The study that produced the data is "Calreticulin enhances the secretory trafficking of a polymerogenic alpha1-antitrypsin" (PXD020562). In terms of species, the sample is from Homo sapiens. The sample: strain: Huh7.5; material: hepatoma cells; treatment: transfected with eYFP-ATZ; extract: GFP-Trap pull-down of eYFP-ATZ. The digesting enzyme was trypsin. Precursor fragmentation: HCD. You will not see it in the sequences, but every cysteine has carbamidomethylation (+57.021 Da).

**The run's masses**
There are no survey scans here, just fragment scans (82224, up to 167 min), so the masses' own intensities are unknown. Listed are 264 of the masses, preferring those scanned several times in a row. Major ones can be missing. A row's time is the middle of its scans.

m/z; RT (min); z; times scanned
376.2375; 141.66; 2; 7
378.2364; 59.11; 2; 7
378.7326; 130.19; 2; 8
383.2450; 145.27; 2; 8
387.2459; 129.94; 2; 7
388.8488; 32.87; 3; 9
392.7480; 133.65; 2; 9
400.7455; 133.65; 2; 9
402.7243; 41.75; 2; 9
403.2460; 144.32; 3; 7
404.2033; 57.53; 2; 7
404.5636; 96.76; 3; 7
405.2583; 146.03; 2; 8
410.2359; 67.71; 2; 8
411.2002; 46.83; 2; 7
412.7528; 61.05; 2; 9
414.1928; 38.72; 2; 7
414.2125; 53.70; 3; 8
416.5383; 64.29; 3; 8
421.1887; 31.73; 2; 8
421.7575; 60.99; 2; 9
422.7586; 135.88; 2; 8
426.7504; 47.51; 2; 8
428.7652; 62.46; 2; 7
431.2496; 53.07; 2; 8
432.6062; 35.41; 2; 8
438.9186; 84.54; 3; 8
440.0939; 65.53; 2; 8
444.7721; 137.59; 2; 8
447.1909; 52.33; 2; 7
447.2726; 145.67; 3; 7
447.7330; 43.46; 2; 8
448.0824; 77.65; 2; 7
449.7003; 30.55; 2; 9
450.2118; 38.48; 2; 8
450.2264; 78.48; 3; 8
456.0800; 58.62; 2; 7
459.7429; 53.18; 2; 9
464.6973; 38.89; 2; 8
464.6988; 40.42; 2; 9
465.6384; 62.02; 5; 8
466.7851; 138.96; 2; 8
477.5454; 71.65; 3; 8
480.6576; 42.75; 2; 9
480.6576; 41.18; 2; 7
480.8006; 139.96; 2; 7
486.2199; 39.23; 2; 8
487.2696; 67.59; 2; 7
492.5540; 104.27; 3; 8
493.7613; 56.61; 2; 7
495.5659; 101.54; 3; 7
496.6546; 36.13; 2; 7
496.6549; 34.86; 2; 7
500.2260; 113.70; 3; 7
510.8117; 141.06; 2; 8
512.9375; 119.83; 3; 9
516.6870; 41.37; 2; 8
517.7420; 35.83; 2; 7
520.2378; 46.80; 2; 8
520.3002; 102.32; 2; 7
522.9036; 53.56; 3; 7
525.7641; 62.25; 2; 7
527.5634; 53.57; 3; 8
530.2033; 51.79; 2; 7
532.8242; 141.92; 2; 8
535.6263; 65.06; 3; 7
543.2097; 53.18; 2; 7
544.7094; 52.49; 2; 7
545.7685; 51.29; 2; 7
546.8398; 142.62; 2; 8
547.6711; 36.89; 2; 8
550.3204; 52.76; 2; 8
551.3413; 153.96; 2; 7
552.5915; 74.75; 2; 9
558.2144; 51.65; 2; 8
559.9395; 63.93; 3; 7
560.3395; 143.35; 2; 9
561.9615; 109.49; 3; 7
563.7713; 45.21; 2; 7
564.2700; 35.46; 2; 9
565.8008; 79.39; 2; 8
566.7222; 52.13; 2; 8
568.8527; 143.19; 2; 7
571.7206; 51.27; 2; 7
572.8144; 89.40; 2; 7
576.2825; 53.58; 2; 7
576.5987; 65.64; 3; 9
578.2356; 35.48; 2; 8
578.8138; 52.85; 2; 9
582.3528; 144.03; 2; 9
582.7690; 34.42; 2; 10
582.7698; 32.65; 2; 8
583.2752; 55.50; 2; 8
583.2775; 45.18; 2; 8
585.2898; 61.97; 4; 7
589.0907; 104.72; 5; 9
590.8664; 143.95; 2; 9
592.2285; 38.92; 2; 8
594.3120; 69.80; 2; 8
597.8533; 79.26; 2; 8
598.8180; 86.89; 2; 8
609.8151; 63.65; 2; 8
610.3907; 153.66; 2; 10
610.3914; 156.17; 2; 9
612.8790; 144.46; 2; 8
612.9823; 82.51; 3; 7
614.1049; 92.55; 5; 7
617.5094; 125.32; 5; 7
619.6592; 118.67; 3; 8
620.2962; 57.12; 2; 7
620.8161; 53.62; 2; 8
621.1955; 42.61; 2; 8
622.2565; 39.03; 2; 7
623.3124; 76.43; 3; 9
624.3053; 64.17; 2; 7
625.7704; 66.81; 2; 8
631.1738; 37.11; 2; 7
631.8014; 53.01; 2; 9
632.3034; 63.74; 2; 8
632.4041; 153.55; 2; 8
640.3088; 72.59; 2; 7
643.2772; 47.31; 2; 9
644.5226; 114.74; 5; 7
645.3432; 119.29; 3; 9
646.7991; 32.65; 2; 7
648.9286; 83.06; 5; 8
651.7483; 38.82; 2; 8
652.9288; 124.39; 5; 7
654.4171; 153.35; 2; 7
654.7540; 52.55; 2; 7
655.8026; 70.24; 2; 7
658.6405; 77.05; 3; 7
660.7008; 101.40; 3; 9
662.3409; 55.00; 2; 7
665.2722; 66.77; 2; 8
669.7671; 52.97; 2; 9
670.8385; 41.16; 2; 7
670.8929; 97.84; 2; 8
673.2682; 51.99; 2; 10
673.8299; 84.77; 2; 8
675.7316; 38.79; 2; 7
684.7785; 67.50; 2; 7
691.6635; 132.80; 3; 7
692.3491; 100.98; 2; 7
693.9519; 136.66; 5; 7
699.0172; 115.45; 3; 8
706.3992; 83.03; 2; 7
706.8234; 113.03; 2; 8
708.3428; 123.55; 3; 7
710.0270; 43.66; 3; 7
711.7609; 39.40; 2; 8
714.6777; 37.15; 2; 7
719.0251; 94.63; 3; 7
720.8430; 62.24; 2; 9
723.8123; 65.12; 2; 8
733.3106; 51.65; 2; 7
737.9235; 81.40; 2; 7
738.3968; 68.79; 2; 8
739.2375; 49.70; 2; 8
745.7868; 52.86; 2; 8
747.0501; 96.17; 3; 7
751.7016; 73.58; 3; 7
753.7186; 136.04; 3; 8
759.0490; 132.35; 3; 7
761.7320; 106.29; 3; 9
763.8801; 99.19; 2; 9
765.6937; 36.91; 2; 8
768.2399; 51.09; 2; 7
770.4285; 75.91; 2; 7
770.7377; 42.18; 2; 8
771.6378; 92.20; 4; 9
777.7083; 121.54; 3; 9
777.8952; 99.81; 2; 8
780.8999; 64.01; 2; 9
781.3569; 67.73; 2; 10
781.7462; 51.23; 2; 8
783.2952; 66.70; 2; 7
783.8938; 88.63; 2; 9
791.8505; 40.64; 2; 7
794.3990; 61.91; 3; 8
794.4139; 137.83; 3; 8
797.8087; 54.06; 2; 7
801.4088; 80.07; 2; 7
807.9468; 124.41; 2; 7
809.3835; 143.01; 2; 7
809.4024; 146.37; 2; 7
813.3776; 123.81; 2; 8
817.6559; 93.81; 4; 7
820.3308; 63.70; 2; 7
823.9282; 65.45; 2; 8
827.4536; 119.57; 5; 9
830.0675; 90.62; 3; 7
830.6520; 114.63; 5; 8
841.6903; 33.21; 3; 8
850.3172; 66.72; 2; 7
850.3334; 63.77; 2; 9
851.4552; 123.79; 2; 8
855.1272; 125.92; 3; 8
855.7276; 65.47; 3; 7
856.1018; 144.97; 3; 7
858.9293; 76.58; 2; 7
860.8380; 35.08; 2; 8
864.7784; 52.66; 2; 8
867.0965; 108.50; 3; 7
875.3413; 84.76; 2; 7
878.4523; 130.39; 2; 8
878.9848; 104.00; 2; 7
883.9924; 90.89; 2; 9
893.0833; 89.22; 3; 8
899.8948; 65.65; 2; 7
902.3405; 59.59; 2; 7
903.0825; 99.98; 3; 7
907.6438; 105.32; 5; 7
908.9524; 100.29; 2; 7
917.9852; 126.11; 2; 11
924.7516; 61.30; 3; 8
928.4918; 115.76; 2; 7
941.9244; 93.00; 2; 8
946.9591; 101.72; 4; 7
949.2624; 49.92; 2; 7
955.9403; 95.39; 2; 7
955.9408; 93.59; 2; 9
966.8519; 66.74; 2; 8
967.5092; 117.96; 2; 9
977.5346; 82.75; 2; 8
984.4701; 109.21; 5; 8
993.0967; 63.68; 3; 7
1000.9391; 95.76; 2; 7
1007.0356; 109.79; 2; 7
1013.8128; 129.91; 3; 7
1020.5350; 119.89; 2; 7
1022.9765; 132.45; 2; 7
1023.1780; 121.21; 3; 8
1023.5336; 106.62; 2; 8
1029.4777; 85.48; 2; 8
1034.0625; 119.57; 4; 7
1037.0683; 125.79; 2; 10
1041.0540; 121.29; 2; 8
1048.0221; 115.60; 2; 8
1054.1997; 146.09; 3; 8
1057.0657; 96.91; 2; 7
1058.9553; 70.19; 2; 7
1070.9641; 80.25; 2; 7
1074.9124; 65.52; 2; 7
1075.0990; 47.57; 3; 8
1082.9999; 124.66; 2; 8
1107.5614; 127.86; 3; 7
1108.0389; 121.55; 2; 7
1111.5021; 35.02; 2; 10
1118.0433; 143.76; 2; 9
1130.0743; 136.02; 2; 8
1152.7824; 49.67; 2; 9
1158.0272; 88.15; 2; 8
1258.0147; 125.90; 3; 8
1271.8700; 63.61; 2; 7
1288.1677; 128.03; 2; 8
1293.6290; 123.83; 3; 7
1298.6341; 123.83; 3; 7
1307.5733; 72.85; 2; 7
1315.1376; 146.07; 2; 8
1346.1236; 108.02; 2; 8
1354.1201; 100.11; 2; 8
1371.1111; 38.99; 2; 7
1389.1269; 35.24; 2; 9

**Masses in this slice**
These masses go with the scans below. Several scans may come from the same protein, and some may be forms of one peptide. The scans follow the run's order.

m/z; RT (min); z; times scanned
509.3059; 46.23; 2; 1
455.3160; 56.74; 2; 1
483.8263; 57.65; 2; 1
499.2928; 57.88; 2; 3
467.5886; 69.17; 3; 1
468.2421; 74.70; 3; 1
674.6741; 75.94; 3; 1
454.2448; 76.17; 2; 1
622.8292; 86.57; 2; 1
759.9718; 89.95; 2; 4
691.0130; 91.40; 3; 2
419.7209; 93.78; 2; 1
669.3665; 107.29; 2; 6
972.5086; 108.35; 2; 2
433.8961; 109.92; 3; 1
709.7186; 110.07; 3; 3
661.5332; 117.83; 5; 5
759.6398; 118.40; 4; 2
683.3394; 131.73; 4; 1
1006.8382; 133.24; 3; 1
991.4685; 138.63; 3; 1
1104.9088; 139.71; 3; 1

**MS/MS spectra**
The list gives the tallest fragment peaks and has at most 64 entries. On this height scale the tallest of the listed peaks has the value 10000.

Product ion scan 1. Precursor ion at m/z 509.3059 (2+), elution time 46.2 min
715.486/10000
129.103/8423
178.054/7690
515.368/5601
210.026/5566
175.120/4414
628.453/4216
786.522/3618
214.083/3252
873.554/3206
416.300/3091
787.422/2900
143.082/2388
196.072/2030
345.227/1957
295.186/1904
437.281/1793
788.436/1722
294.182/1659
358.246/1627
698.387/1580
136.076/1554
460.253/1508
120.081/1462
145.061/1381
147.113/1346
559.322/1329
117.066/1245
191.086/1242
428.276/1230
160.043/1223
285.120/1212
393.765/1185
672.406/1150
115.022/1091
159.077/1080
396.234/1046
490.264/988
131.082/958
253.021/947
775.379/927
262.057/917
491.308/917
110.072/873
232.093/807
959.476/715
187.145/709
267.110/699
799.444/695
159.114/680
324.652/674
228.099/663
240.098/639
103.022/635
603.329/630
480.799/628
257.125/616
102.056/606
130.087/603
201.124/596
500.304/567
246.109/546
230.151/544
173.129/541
Top hit: GSSASLVLKR
Conf.: 0.99
From: Solute carrier family 25 member 3 (SLC25A3, Q00325)
What each peak is:
117.066	a2
131.082	int. SA-CO
145.061	b2
159.077	int. SA
173.129	int. SL-CO
175.120	y1
201.124	int. SL
214.083	b3-H2O
228.099	int. SSA-H2O
232.093	b3
246.109	int. SSA
285.120	b4-H2O
358.246	y6++
393.765	y7++
416.300	y3
428.276	y8-H2O++
437.281	y8++
480.799	y9++
500.304	precursor-H2O++
515.368	y4
628.453	y5
715.486	y6
786.522	y7
873.554	y8

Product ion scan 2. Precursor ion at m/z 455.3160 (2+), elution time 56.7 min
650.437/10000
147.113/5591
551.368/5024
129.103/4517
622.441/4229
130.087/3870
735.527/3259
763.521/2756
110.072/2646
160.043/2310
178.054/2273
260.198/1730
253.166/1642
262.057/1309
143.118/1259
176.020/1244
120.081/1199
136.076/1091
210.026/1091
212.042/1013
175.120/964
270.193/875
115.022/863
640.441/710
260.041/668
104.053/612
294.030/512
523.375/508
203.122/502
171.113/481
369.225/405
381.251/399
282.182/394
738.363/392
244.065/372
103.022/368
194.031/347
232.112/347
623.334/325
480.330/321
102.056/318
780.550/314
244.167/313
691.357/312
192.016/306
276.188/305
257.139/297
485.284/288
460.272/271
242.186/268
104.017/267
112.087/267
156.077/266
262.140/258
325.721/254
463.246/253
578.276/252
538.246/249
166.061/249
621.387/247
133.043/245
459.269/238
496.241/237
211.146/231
Top hit: LRPIAVIK
Conf.: 0.99
From: RNA-splicing ligase RtcB homolog (RTCB, Q9Y3I0)
What each peak is:
112.087	Imm-R-NH3
129.103	y1-H2O
130.087	y1-NH3
143.118	int. AV-CO
147.113	y1
171.113	int. AV
211.146	int. PI
242.186	y2-H2O
253.166	b2-NH3
260.198	y2
270.193	b2
276.188	b5++
282.182	int. PIA
325.721	b6++
381.251	int. PIAV
480.330	b4
523.375	a5
551.368	b5
622.441	a6
640.441	y6
650.437	b6
735.527	a7
763.521	b7

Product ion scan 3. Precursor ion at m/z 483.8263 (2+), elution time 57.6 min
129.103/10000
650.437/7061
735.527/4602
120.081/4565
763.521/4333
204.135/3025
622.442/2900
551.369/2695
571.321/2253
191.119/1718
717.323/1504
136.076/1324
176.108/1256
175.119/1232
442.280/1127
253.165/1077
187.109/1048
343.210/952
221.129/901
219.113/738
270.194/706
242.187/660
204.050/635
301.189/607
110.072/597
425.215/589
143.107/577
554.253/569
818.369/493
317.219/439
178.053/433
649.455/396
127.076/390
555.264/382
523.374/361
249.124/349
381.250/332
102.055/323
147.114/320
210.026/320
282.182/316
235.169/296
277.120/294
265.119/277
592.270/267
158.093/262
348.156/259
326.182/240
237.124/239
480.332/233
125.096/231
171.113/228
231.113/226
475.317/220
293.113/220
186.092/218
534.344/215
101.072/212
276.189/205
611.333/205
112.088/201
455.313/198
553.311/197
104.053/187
Compared with scan 2, the neutral mass is about 57.02 Da heavier. The peaks in common include that scan's b2, b4, b5, b5++, b6 and b7. Shifted by that mass: that scan's y1 to 204.135 (y2 here), y2 to 317.219 (y3 here).
Top hit: LRPIAVIKG
Conf.: 0.98
From: RNA-splicing ligase RtcB homolog (RTCB, Q9Y3I0)
What each peak is:
112.088	Imm-R-NH3
187.109	y2-NH3
204.135	y2
253.165	b2-NH3
270.194	b2
276.189	b5++
282.182	int. PIA
317.219	y3
381.250	int. PIAV
475.317	precursor-NH3++
480.332	b4
523.374	a5
534.344	b5-NH3
551.369	b5
622.442	a6
650.437	b6
735.527	a7
763.521	b7

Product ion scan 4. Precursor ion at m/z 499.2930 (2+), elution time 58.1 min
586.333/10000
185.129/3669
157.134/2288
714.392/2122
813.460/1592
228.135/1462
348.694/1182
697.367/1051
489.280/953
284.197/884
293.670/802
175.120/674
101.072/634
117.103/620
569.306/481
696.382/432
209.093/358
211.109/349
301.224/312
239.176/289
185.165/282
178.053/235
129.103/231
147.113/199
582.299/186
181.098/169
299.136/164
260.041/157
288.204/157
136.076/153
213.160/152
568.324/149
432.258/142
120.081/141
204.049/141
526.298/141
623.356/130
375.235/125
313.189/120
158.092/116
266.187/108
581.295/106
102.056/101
Top hit: GLIQPGGSLR
Conf.: 0.99
From: Immunoglobulin alpha-2 heavy chain (P0DOX2) (or a close relative)
What each peak is:
101.072	Imm-Q
158.092	y1-NH3
175.120	y1
266.187	b3-H2O
284.197	b3
288.204	y2
293.670	y6++
299.136	int. PGGS
348.694	y7-H2O++
375.235	y3
432.258	y4
489.280	y5
568.324	y6-H2O
569.306	y6-NH3
586.333	y6
623.356	b7
696.382	y7-H2O
697.367	y7-NH3
714.392	y7

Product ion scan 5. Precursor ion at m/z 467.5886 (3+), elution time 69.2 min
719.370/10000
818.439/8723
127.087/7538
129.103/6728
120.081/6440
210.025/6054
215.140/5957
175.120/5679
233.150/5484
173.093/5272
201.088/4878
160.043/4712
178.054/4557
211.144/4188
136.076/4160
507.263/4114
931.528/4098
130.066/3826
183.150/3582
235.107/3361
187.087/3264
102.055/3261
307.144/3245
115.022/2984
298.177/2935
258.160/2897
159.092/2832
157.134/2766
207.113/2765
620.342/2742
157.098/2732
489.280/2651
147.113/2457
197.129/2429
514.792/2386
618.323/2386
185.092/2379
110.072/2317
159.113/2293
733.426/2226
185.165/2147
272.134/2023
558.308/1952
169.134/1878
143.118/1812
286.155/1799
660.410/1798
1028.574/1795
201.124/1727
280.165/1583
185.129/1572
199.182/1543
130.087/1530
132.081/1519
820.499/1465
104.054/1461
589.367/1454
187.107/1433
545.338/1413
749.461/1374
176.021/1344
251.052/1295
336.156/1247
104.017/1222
Top hit: VWSPLVTEEGKR
Conf.: 0.99
From: PDZ and LIM domain protein 1 (PDLIM1, O00151)
What each peak is:
102.055	Imm-E
159.092	Imm-W
175.120	y1
258.160	a2
280.165	int. SPL-H2O
286.155	b2
298.177	int. SPL
489.280	y4
514.792	y9++
558.308	y10++
618.323	y5
719.370	y6
818.439	y7
931.528	y8
1028.574	y9

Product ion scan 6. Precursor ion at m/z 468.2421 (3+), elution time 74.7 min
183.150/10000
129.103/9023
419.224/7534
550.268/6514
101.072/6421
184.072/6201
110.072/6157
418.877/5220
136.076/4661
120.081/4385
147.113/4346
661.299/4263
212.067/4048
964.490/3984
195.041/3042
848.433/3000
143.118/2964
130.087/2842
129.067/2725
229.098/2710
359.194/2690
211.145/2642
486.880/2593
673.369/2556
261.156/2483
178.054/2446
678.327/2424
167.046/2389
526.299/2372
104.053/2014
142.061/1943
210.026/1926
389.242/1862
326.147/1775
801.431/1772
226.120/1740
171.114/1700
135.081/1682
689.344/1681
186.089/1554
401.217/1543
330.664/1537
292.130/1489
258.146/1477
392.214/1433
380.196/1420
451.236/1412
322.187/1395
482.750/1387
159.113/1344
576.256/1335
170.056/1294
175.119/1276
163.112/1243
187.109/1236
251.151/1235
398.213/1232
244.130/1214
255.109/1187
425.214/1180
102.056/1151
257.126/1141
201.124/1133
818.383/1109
Top hit: NNPIYQFHIEK
Conf.: 0.99
From: Calpain-7 (CAPN7, Q9Y6W3)
What each peak is:
101.072	Imm-Q
102.056	Imm-E
110.072	Imm-H
120.081	Imm-F
129.103	y1-H2O
130.087	y1-NH3
136.076	Imm-Y
147.113	y1
212.067	b2-NH3
258.146	y2-H2O
326.147	b3
380.196	int. HIE
389.242	y3
392.214	y6-H2O++
401.217	y6++
482.750	y7++
526.299	y4
576.256	int. YQFH
673.369	y5
801.431	y6
964.490	y7

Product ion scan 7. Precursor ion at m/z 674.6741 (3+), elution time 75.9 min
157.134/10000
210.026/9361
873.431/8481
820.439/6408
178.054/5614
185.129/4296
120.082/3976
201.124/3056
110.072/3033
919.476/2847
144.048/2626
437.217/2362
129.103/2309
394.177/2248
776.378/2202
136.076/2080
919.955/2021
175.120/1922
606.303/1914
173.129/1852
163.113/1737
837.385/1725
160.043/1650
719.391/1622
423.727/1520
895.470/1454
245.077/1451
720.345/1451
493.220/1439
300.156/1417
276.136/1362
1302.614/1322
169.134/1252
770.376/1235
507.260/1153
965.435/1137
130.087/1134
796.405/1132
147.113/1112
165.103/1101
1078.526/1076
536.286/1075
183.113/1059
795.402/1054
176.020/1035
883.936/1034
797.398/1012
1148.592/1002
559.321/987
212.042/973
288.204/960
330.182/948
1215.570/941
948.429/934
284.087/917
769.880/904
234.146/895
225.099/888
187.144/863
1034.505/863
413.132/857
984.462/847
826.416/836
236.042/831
Top hit: ALADLVHSHIQSNELCSK
Conf.: 0.99
From: Ferrochelatase, mitochondrial (FECH, P22830)
What each peak is:
110.072	Imm-H
129.103	y1-H2O
130.087	y1-NH3
147.113	y1
157.134	a2
185.129	b2
234.146	y2
300.156	int. LAD
394.177	y3
507.260	y4
720.345	y12++
769.880	y13++
770.376	y13++ 13C
826.416	y14++
837.385	y7
883.936	y15++
965.435	y8
1078.526	y9
1215.570	y10
1302.614	y11
Probable second peptide in the scan: EGDEVTLICSAR, 2+, precursor 675.32. Ions: y1 175.120, y4 493.220, y5 606.303, y6 719.391, y7 820.439

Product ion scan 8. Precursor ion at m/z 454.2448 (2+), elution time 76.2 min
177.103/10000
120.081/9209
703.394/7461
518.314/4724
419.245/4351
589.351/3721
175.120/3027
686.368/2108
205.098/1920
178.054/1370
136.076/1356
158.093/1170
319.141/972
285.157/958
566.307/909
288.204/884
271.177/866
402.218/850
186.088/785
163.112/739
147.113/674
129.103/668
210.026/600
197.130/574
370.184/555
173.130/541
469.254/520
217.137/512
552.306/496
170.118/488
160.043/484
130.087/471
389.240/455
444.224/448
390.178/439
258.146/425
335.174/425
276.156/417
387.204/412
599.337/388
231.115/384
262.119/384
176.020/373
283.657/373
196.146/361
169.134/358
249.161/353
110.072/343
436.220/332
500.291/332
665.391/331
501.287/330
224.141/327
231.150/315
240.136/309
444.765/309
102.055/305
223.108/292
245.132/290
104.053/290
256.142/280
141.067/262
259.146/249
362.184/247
Top hit: GFNAVMIR
Conf.: 0.99
From: Mitochondrial carnitine/acylcarnitine carrier protein (SLC25A20, O43772)
What each peak is:
104.053	Imm-M
120.081	Imm-F
158.093	y1-NH3
175.120	y1
177.103	a2
186.088	int. NA
205.098	b2
217.137	int. MI-CO
231.115	int. VM
245.132	int. MI
262.119	int. FN
271.177	y2-NH3
285.157	int. NAV
288.204	y2
319.141	b3
362.184	a4
390.178	b4
402.218	y3-NH3
419.245	y3
501.287	y4-NH3
518.314	y4
589.351	y5
686.368	y6-NH3
703.394	y6

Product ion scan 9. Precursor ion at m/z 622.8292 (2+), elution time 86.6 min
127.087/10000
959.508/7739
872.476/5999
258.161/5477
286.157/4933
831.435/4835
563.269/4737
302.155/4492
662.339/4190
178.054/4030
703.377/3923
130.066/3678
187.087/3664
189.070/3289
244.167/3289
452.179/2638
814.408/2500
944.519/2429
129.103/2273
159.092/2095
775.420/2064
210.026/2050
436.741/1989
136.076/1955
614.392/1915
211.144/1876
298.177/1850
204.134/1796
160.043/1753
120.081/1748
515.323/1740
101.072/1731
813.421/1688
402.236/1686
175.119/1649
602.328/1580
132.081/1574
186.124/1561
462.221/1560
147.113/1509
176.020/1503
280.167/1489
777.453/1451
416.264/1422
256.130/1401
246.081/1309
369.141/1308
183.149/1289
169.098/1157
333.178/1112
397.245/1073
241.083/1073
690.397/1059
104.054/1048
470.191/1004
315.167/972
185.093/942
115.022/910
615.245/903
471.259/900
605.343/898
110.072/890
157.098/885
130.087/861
Relative to scan 5, this peptide measures about 156.10 Da lighter. The peaks in common include that scan's b2. Moved by the same mass: that scan's y4 to 333.178 (y3 here), y5 to 462.221 (y4 here), y6 to 563.269 (y5 here), y7 to 662.339 (y6 here), y8 to 775.420 (y7 here).
Top hit: VWSPLVTEEGK
Conf.: 0.99
From: PDZ and LIM domain protein 1 (PDLIM1, O00151)
What each peak is:
129.103	y1-H2O
130.087	y1-NH3
147.113	y1
159.092	Imm-W
186.124	y2-H2O
204.134	y2
258.161	a2
280.167	int. SPL-H2O
286.157	b2
298.177	int. SPL
315.167	y3-H2O
333.178	y3
397.245	int. SPLV
436.741	y8++
462.221	y4
563.269	y5
662.339	y6
775.420	y7
872.476	y8
959.508	y9

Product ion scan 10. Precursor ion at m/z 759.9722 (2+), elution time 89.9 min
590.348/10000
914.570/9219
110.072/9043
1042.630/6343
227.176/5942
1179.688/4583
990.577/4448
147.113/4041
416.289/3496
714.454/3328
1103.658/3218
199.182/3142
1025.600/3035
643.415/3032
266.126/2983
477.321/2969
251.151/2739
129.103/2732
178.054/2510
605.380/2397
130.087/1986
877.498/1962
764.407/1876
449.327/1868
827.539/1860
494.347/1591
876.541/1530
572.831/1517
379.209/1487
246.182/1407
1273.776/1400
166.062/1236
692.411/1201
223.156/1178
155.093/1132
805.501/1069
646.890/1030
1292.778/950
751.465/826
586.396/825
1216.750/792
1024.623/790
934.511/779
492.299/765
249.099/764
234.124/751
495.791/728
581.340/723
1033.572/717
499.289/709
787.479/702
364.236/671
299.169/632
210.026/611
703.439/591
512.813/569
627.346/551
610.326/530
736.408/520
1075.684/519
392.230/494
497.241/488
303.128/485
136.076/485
Top hit: LLIHQSLAGGIIGVK
Conf.: 0.99
From: Heterogeneous nuclear ribonucleoprotein K (HNRNPK, P61978)
What each peak is:
110.072	Imm-H
129.103	y1-H2O
130.087	y1-NH3
147.113	y1
199.182	a2
223.156	int. IH-CO
227.176	b2
246.182	y2
251.151	int. IH
266.126	int. HQ
364.236	int. LIH
379.209	int. IHQ
416.289	y4
449.327	a4
477.321	b4
495.791	b10++
512.813	y11-H2O++
581.340	y12-H2O++
586.396	y6
590.348	y12++
605.380	b5
643.415	y7
646.890	y13++
692.411	b6
703.439	y14++
714.454	y8
751.465	precursor-NH3++
787.479	b7-H2O
805.501	b7
827.539	y9
876.541	b8
914.570	y10
990.577	b10
1024.623	y11-H2O
1025.600	y11-NH3
1042.630	y11
1103.658	b11
1179.688	y12
1216.750	b12
1273.776	b13
1292.778	y13

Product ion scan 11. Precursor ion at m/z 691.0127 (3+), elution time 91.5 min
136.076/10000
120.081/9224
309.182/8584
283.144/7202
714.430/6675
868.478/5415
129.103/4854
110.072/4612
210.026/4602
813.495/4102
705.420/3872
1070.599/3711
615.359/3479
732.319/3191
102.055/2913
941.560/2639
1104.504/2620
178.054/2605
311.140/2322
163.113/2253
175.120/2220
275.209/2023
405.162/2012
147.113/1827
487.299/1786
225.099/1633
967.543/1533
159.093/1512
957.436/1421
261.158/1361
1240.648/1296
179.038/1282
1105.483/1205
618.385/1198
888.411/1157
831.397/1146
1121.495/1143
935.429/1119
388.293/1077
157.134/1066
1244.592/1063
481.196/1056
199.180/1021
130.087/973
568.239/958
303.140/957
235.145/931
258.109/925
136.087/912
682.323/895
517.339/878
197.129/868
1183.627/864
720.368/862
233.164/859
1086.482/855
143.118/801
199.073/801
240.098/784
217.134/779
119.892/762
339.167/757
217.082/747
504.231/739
Top hit: VPFCPMVGSEVYSTEIKK
Conf.: 0.99
From: RuvB-like 1 (RUVBL1, Q9Y265)
What each peak is:
102.055	Imm-E
120.081	Imm-F
129.103	y1-H2O
130.087	y1-NH3
136.076	Imm-Y
147.113	y1
197.129	b2
275.209	y2
388.293	y3
405.162	int. PFC
481.196	int. YSTE
504.231	b4
517.339	y4
618.385	y5
705.420	y6
732.319	b6
831.397	b7
868.478	y7
888.411	b8
957.436	b9-H2O
967.543	y8
1086.482	b10-H2O
1104.504	b10
1183.627	y10
1240.648	y11
Probable second peptide in the scan: FYEQVVQAIQR, 2+, precursor 690.87. Ions: y1 175.120, b2 311.140, y4 487.299, b4 568.239, y5 615.359, y6 714.430, y7 813.495, y8 941.560, y9 1070.599

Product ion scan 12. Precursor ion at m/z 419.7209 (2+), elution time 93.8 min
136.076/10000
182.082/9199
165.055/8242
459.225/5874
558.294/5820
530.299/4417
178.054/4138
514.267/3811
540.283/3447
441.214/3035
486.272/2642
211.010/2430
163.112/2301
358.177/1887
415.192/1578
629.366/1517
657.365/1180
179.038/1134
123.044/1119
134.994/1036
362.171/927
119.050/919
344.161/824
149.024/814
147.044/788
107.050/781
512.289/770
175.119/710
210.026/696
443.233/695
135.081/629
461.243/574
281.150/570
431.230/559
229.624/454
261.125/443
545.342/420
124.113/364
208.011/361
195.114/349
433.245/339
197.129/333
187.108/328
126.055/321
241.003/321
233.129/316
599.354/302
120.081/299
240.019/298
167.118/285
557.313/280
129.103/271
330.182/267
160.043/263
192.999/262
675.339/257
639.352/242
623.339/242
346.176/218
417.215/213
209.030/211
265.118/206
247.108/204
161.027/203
Top hit: PPYTVVY
Conf.: 0.95
From: Glutathione S-transferase P (GSTP1, P09211)
What each peak is:
136.076	Imm-Y
167.118	a2
182.082	y1
195.114	b2
233.129	int. PY-CO
247.108	int. YT-H2O
261.125	int. PY
265.118	int. YT
281.150	y2
330.182	a3
344.161	int. PYT-H2O
358.177	b3
362.171	int. PYT
431.230	a4
441.214	b4-H2O
459.225	b4
461.243	int. PYTV
530.299	a5
540.283	b5-H2O
558.294	b5
629.366	a6
639.352	b6-H2O
657.365	b6

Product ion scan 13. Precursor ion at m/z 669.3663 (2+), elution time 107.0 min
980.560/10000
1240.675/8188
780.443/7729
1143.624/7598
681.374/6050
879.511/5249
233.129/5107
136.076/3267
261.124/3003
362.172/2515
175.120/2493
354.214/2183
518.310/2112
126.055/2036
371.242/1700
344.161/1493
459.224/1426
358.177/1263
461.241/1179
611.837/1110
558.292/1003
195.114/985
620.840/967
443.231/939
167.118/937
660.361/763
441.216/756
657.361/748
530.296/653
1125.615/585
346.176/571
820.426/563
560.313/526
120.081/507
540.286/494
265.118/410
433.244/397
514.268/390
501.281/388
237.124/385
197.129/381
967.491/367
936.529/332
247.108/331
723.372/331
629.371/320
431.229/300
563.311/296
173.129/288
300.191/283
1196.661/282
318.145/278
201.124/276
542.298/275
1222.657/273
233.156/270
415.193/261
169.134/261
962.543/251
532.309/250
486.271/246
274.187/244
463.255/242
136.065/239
Relative to scan 12, this peptide measures about 499.29 Da heavier. The peaks in common include that scan's b2, b3, b4, b5 and b6. Shifted by that mass: scan 12's y1 to 681.374 (y5 here), y2 to 780.443 (y6 here).
Top hit: PPYTVVYFPVR
Conf.: 0.99
From: Glutathione S-transferase P (GSTP1, P09211)
What each peak is:
120.081	Imm-F
136.076	Imm-Y
167.118	a2
169.134	int. PV-CO
173.129	int. TV-CO
175.120	y1
195.114	b2
197.129	int. PV
201.124	int. TV
233.129	int. PY-CO
237.124	int. YT-CO
247.108	int. YT-H2O
261.124	int. PY
265.118	int. YT
274.187	y2
300.191	int. TVV
344.161	int. PYT-H2O
354.214	y3-NH3
358.177	b3
362.172	int. PYT
371.242	y3
431.229	a4
441.216	b4-H2O
459.224	b4
461.241	int. PYTV
463.255	int. YTVV
501.281	y4-NH3
518.310	y4
530.296	a5
540.286	b5-H2O
558.292	b5
560.313	int. PYTVV
563.311	y9-H2O++
611.837	y10-H2O++
620.840	y10++
629.371	a6
657.361	b6
660.361	precursor-H2O++
681.374	y5
723.372	int. PYTVVY
780.443	y6
820.426	b7
879.511	y7
962.543	y8-H2O
967.491	b8
980.560	y8
1125.615	y9-H2O
1143.624	y9
1222.657	y10-H2O
1240.675	y10

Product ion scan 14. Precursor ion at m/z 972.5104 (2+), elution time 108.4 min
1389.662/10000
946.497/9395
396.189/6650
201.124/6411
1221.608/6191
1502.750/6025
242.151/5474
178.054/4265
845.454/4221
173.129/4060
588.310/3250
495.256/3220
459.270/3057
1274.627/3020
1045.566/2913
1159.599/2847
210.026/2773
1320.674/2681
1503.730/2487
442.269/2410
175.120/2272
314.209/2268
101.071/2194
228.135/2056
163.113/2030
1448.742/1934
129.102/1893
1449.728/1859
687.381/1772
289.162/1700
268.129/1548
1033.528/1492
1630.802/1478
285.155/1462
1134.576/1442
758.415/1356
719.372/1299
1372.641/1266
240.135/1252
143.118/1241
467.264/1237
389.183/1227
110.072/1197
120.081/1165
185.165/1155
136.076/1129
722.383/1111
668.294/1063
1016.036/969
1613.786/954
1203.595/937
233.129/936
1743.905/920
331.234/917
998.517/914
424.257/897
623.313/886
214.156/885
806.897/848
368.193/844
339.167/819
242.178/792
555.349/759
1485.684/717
Top hit: TVLQIDDNVTSAVEGINR
Conf.: 0.90
From: Mitochondrial import receptor subunit TOM34 (TOMM34, Q15785)
What each peak is:
101.071	Imm-Q
173.129	a2
175.120	y1
201.124	b2
214.156	int. LQ-CO
228.135	int. IN
242.151	int. LQ
285.155	int. GIN
289.162	y2
314.209	b3
424.257	b4-H2O
442.269	b4
459.270	y4
555.349	b5
588.310	y5
687.381	y6
758.415	y7
806.897	y15-H2O++
845.454	y8
946.497	y9
998.517	b9
1045.566	y10
1159.599	y11
1274.627	y12
1372.641	y13-NH3
1389.662	y13
1502.750	y14
1613.786	y15-NH3
1630.802	y15
1743.905	y16

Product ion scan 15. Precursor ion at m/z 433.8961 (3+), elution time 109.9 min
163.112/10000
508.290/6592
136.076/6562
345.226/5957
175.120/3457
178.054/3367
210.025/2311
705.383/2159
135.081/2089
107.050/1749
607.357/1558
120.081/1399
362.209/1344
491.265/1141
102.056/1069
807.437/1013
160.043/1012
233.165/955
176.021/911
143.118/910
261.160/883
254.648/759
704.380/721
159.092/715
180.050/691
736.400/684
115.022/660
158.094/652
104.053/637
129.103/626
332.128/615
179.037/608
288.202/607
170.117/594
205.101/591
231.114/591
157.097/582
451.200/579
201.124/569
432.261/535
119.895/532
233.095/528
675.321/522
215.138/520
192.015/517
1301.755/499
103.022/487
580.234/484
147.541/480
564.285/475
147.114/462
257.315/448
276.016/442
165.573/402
Top hit: IFTMAEVYGIR
Conf.: 0.99
From: Importin-9 (IPO9, Q96P70)
What each peak is:
102.056	Imm-E
104.053	Imm-M
120.081	Imm-F
136.076	Imm-Y
158.094	y1-NH3
175.120	y1
205.101	int. TM-CO
233.095	int. TM
233.165	a2
254.648	y4++
261.160	b2
288.202	y2
332.128	int. MAE
345.226	y3
362.209	b3
451.200	int. FTMA
491.265	y4-NH3
508.290	y4
564.285	b5
607.357	y5
675.321	b6-H2O
736.400	y6
807.437	y7

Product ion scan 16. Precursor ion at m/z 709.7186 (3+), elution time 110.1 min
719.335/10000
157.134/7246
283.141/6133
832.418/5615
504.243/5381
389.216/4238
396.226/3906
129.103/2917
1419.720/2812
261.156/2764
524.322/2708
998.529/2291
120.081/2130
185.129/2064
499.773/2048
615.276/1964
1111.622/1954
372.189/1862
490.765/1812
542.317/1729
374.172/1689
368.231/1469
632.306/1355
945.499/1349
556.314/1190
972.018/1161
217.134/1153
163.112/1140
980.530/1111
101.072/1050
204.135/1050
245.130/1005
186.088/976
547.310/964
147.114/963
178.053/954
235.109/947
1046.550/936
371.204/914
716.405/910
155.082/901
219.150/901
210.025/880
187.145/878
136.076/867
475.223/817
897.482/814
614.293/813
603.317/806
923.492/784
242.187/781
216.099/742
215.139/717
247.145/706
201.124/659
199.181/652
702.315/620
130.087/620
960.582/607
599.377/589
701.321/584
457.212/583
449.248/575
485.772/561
Top hit: ALPGQLKPFETLLSQN[Deamidated]QGGK
Conf.: 0.98
From: Glutathione S-transferase P (GSTP1, P09211)
What each peak is:
101.072	Imm-Q
120.081	Imm-F
129.103	y1-H2O
130.087	y1-NH3
147.114	y1
155.082	int. PG
157.134	a2
185.129	b2
186.088	int. GQ
187.145	int. TL-CO
201.124	int. LS
204.135	y2
215.139	int. TL
216.099	int. SQ
217.134	int. PF-CO
242.187	int. LK
245.130	int. PF
261.156	y3
283.141	int. PGQ
371.204	y4-H2O
372.189	y4-NH3
374.172	int. PFE
389.216	y4
396.226	int. LPGQ
449.248	b5-H2O
475.223	int. PFET
504.243	y5
524.322	int. PGQLK
615.276	y6-NH3
632.306	y6
701.321	y7-H2O
702.315	y7-NH3
719.335	y7
832.418	y8
923.492	y17++
945.499	y9
972.018	y18++
1046.550	y10
1419.720	y13

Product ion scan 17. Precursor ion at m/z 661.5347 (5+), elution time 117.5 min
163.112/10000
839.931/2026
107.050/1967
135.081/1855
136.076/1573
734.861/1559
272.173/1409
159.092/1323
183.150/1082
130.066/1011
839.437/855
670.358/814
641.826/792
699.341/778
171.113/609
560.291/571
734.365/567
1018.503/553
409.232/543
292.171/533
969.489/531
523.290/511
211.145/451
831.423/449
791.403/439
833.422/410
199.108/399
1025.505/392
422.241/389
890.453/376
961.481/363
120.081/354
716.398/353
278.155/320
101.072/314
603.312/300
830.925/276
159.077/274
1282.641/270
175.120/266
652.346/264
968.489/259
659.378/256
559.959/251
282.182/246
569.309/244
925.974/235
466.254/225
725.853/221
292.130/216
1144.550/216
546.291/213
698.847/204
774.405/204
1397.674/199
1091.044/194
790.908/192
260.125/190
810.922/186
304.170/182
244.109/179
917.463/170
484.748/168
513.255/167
Top hit: DGILFGMVGAYDWGGSVLWLEGGHRLFPPR selected as M+1
Conf.: 0.45
Other possibilities: none of these (0.55)
From: Integrin alpha-10 (ITGA10, O75578), if the peptide is right
What each peak is:
120.081	Imm-F
136.076	Imm-Y
159.092	Imm-W
175.120	y1
272.173	y2
546.291	b5
603.312	b6
734.365	b7
833.422	b8
890.453	b9
961.481	b10

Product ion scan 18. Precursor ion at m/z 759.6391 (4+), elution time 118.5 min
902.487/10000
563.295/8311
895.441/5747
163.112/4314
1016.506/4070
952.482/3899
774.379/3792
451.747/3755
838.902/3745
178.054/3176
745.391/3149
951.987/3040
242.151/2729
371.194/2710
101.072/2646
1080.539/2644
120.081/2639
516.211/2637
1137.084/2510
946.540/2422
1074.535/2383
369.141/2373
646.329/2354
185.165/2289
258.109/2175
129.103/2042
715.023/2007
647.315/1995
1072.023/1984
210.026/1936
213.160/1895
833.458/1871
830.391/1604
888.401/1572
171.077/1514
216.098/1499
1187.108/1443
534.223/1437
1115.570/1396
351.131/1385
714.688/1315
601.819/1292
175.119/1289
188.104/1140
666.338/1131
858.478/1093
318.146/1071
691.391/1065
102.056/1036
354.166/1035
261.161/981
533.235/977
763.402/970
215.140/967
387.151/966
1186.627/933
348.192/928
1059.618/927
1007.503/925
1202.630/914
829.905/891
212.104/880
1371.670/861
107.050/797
Top hit: QSTSFLVLQEILESEEKGDPNKPSGFR
Conf.: 0.99
From: PDZ and LIM domain protein 1 (PDLIM1, O00151)
What each peak is:
101.072	a1
102.056	Imm-E
120.081	Imm-F
175.119	y1
185.165	int. LV-CO
188.104	a2
212.104	int. PN
213.160	int. LV
216.098	b2
242.151	int. LQ
258.109	int. QE
261.161	int. FL
348.192	int. SFL
371.194	int. LQE
387.151	b4-NH3
451.747	y8++
533.235	b5-H2O
534.223	b5-NH3
563.295	y5
601.819	y11++
666.338	y12++
691.391	y6
745.391	b7-H2O
763.402	b7
774.379	y14++
830.391	y15-NH3++
838.902	y15++
858.478	b8-H2O
895.441	y16++
902.487	y8
951.987	y17++
952.482	y17++ 13C
1007.503	y18-H2O++
1016.506	y18++
1072.023	y19-NH3++
1074.535	y10
1080.539	y19++
1115.570	b10-H2O
1137.084	y20++
1202.630	y11

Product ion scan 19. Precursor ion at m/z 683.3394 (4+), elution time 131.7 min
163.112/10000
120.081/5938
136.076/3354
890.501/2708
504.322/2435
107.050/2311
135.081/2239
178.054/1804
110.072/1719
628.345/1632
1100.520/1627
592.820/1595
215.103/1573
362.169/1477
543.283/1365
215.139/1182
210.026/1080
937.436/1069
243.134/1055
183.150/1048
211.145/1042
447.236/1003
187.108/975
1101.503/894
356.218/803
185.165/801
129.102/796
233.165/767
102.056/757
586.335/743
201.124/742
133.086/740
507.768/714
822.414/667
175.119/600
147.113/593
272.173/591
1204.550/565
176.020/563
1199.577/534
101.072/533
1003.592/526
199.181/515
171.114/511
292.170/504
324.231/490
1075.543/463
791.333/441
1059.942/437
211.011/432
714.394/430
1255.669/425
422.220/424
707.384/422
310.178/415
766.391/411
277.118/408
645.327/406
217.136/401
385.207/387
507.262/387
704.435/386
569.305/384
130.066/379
Top hit: LELVHHGPMAVAFEVYDDFLHYK
Conf.: 0.99
From: Dipeptidyl peptidase 1 (CTSC, P53634)
What each peak is:
102.056	Imm-E
110.072	Imm-H
120.081	Imm-F
129.102	y1-H2O
136.076	Imm-Y
147.113	y1
215.139	a2
243.134	b2
310.178	y2
356.218	b3
447.236	y3
507.768	b9++
543.283	b10++
592.820	b11++
628.345	b12++
707.384	y5
766.391	b14++
822.414	y6
937.436	y7
1100.520	y8
1199.577	y9
1255.669	b12

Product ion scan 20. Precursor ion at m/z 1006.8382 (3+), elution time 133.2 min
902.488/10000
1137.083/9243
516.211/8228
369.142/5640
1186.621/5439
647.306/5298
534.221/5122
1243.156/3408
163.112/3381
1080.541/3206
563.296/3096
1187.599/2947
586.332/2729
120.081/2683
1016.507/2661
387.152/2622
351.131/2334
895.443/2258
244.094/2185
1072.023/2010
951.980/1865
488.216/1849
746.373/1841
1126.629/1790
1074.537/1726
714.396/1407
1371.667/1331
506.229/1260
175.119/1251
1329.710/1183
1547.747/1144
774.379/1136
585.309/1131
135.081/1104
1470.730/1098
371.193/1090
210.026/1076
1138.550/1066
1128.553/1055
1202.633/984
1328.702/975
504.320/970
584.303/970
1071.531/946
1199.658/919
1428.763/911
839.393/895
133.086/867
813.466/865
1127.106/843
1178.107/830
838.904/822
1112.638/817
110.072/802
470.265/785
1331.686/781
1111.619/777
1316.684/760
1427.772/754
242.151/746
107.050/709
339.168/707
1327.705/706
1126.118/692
Compared with scan 18, the neutral mass is about 17.03 Da lighter. Recurring here: that scan's y11, y14++, y15++, y16++, y17++, y18++, y19++ and y20++. Shifted by that mass: that scan's b7 to 746.373.
Top hit: [Gln->pyro-Glu]-QSTSFLVLQEILESEEKGDPNKPSGFR
Conf.: 0.99
From: PDZ and LIM domain protein 1 (PDLIM1, O00151)
What each peak is:
120.081	Imm-F
175.119	y1
242.151	int. LQ
369.142	b4-H2O
371.193	int. LQE
387.152	b4
470.265	int. VLQE
506.229	a5
516.211	b5-H2O
534.221	b5
563.296	y5
647.306	b6
746.373	b7
774.379	y14++
838.904	y15++
895.443	y16++
902.488	y8
951.980	y17++
1016.507	y18++
1071.531	y19-H2O++
1072.023	y19-NH3++
1074.537	y10
1080.541	y19++
1137.083	y20++
1178.107	y21-NH3++
1186.621	y21++
1202.633	y11
1243.156	y22++
1316.684	y23++
1331.686	y12
1547.747	y14

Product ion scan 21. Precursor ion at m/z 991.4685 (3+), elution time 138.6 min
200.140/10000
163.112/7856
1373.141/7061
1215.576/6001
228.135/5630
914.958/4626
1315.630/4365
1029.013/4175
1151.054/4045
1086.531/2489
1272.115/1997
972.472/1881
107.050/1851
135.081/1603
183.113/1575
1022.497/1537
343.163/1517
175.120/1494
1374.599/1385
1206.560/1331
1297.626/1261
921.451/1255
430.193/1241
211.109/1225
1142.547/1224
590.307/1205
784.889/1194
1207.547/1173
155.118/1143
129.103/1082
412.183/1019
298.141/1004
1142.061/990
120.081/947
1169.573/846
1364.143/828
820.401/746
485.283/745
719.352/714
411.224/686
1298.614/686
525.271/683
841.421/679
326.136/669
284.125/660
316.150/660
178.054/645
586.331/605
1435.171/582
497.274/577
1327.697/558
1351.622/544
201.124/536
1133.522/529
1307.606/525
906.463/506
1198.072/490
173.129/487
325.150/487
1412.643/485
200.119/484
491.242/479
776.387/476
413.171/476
Top hit: NLDSLEEDLDFLRDQFTTTEVNMAR
Conf.: 0.99
From: Prefoldin subunit 3 (VBP1, P61758)
What each peak is:
120.081	Imm-F
173.129	int. SL-CO
175.120	y1
183.113	int. SL-H2O
200.140	a2
201.124	int. SL
211.109	b2-NH3
228.135	b2
298.141	int. LDS-H2O
316.150	int. LDS
325.150	b3-H2O
326.136	b3-NH3
343.163	b3
412.183	b4-H2O
413.171	b4-NH3
430.193	b4
491.242	y4
525.271	b5-H2O
590.307	y5
719.352	y6
784.889	y13++
820.401	y7
841.421	y14++
914.958	y15++
921.451	y8
972.472	y16++
1022.497	y9
1029.013	y17++
1086.531	y18++
1142.547	y19-NH3++
1151.054	y19++
1169.573	y10
1206.560	y20-H2O++
1215.576	y20++
1272.115	y21++
1297.626	y11
1298.614	b22++
1315.630	y22++
1364.143	b23++
1373.141	y23++
1412.643	y12

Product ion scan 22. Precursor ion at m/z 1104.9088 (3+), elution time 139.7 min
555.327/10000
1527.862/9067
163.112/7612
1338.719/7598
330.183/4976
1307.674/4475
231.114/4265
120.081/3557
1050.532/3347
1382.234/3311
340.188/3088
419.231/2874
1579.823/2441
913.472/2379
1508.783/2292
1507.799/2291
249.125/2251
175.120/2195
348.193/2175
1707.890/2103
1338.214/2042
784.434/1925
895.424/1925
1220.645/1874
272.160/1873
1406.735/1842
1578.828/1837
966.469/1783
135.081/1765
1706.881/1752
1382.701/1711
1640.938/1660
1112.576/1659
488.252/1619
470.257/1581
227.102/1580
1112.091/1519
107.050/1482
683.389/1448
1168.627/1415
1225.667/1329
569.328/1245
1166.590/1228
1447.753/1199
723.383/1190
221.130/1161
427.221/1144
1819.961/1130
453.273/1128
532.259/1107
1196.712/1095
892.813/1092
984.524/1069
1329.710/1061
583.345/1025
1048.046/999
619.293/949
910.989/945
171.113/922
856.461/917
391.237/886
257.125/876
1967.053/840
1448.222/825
Top hit: FTVAMSPELIQQFLQATVSGLHETQPPSVR selected as M+1
Conf.: 0.55
Other possibilities: FTVAMSPELIQ[Deamidated]QFLQATVSGLHETQPPSVR (0.20); FTVAMSPELIQQFLQ[Deamidated]ATVSGLHETQPPSVR (0.05); none of these (0.20)
From: Importin-9 (IPO9, Q96P70), if the peptide is right
What each peak is, taking the likeliest candidate:
120.081	Imm-F
171.113	int. VA
175.120	y1
221.130	a2
227.102	int. PE
231.114	b2-H2O
249.125	b2
257.125	int. QQ
272.160	int. TVA
330.183	b3-H2O
340.188	int. PEL
348.193	b3
391.237	a4
419.231	b4
427.221	int. SPEL
453.273	int. PELI
532.259	b5-H2O
555.327	y5
619.293	b6-H2O
683.389	y6
784.434	y7
913.472	y8
1048.046	y19++
1050.532	y9
1112.091	y20++
1168.627	y21++
1220.645	y11
1307.674	y12
1329.710	y24-NH3++
1338.214	y24++
1338.719	y24++ 13C
1406.735	y13
1507.799	y14
1578.828	y15
1579.823	y15 13C
1706.881	y16
1707.890	y16 13C
1819.961	y17
1967.053	y18

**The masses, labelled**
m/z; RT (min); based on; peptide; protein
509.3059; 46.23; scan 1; GSSASLVLKR; SLC25A3
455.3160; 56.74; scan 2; LRPIAVIK; RTCB
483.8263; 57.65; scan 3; LRPIAVIKG; RTCB
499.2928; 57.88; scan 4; GLIQPGGSLR; Immunoglobulin alpha-2 heavy chain (P0DOX2) (or a close relative)
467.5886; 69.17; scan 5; VWSPLVTEEGKR; PDLIM1
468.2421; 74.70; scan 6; NNPIYQFHIEK; CAPN7
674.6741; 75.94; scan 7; ALADLVHSHIQSNELCSK; FECH
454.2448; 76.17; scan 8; GFNAVMIR; SLC25A20
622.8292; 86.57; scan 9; VWSPLVTEEGK; PDLIM1
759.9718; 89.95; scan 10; LLIHQSLAGGIIGVK; HNRNPK
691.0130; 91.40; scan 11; VPFCPMVGSEVYSTEIKK; RUVBL1
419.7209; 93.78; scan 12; PPYTVVY; GSTP1
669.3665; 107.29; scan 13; PPYTVVYFPVR; GSTP1
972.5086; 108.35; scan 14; TVLQIDDNVTSAVEGINR; TOMM34
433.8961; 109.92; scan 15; IFTMAEVYGIR; IPO9
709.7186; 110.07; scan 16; ALPGQLKPFETLLSQN[Deamidated]QGGK; GSTP1
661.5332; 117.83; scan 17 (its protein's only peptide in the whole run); DGILFGMVGAYDWGGSVLWLEGGHRLFPPR selected as M+1 (only a guess); ITGA10, if the peptide is right (rests on one peptide)
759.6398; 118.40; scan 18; QSTSFLVLQEILESEEKGDPNKPSGFR; PDLIM1
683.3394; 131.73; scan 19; LELVHHGPMAVAFEVYDDFLHYK; CTSC
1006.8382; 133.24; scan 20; [Gln->pyro-Glu]-QSTSFLVLQEILESEEKGDPNKPSGFR; PDLIM1
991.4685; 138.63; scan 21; NLDSLEEDLDFLRDQFTTTEVNMAR; VBP1
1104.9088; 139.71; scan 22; FTVAMSPELIQQFLQATVSGLHETQPPSVR selected as M+1 (uncertain); IPO9, if the peptide is right

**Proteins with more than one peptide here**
- Scans 2 and 3: 2 peptides of RNA-splicing ligase RtcB homolog (RTCB, Q9Y3I0). These scans cover residues 497-505 of its 505 residues.
- Scans 5, 9, 18 and 20: 3 peptides of PDZ and LIM domain protein 1 (PDLIM1, O00151). These scans cover residues 88-99 and 212-238 of its 329 residues.
- Scans 12, 13 and 16: 3 peptides of Glutathione S-transferase P (GSTP1, P09211). These scans cover residues 2-12 and 122-141 of its 210 residues.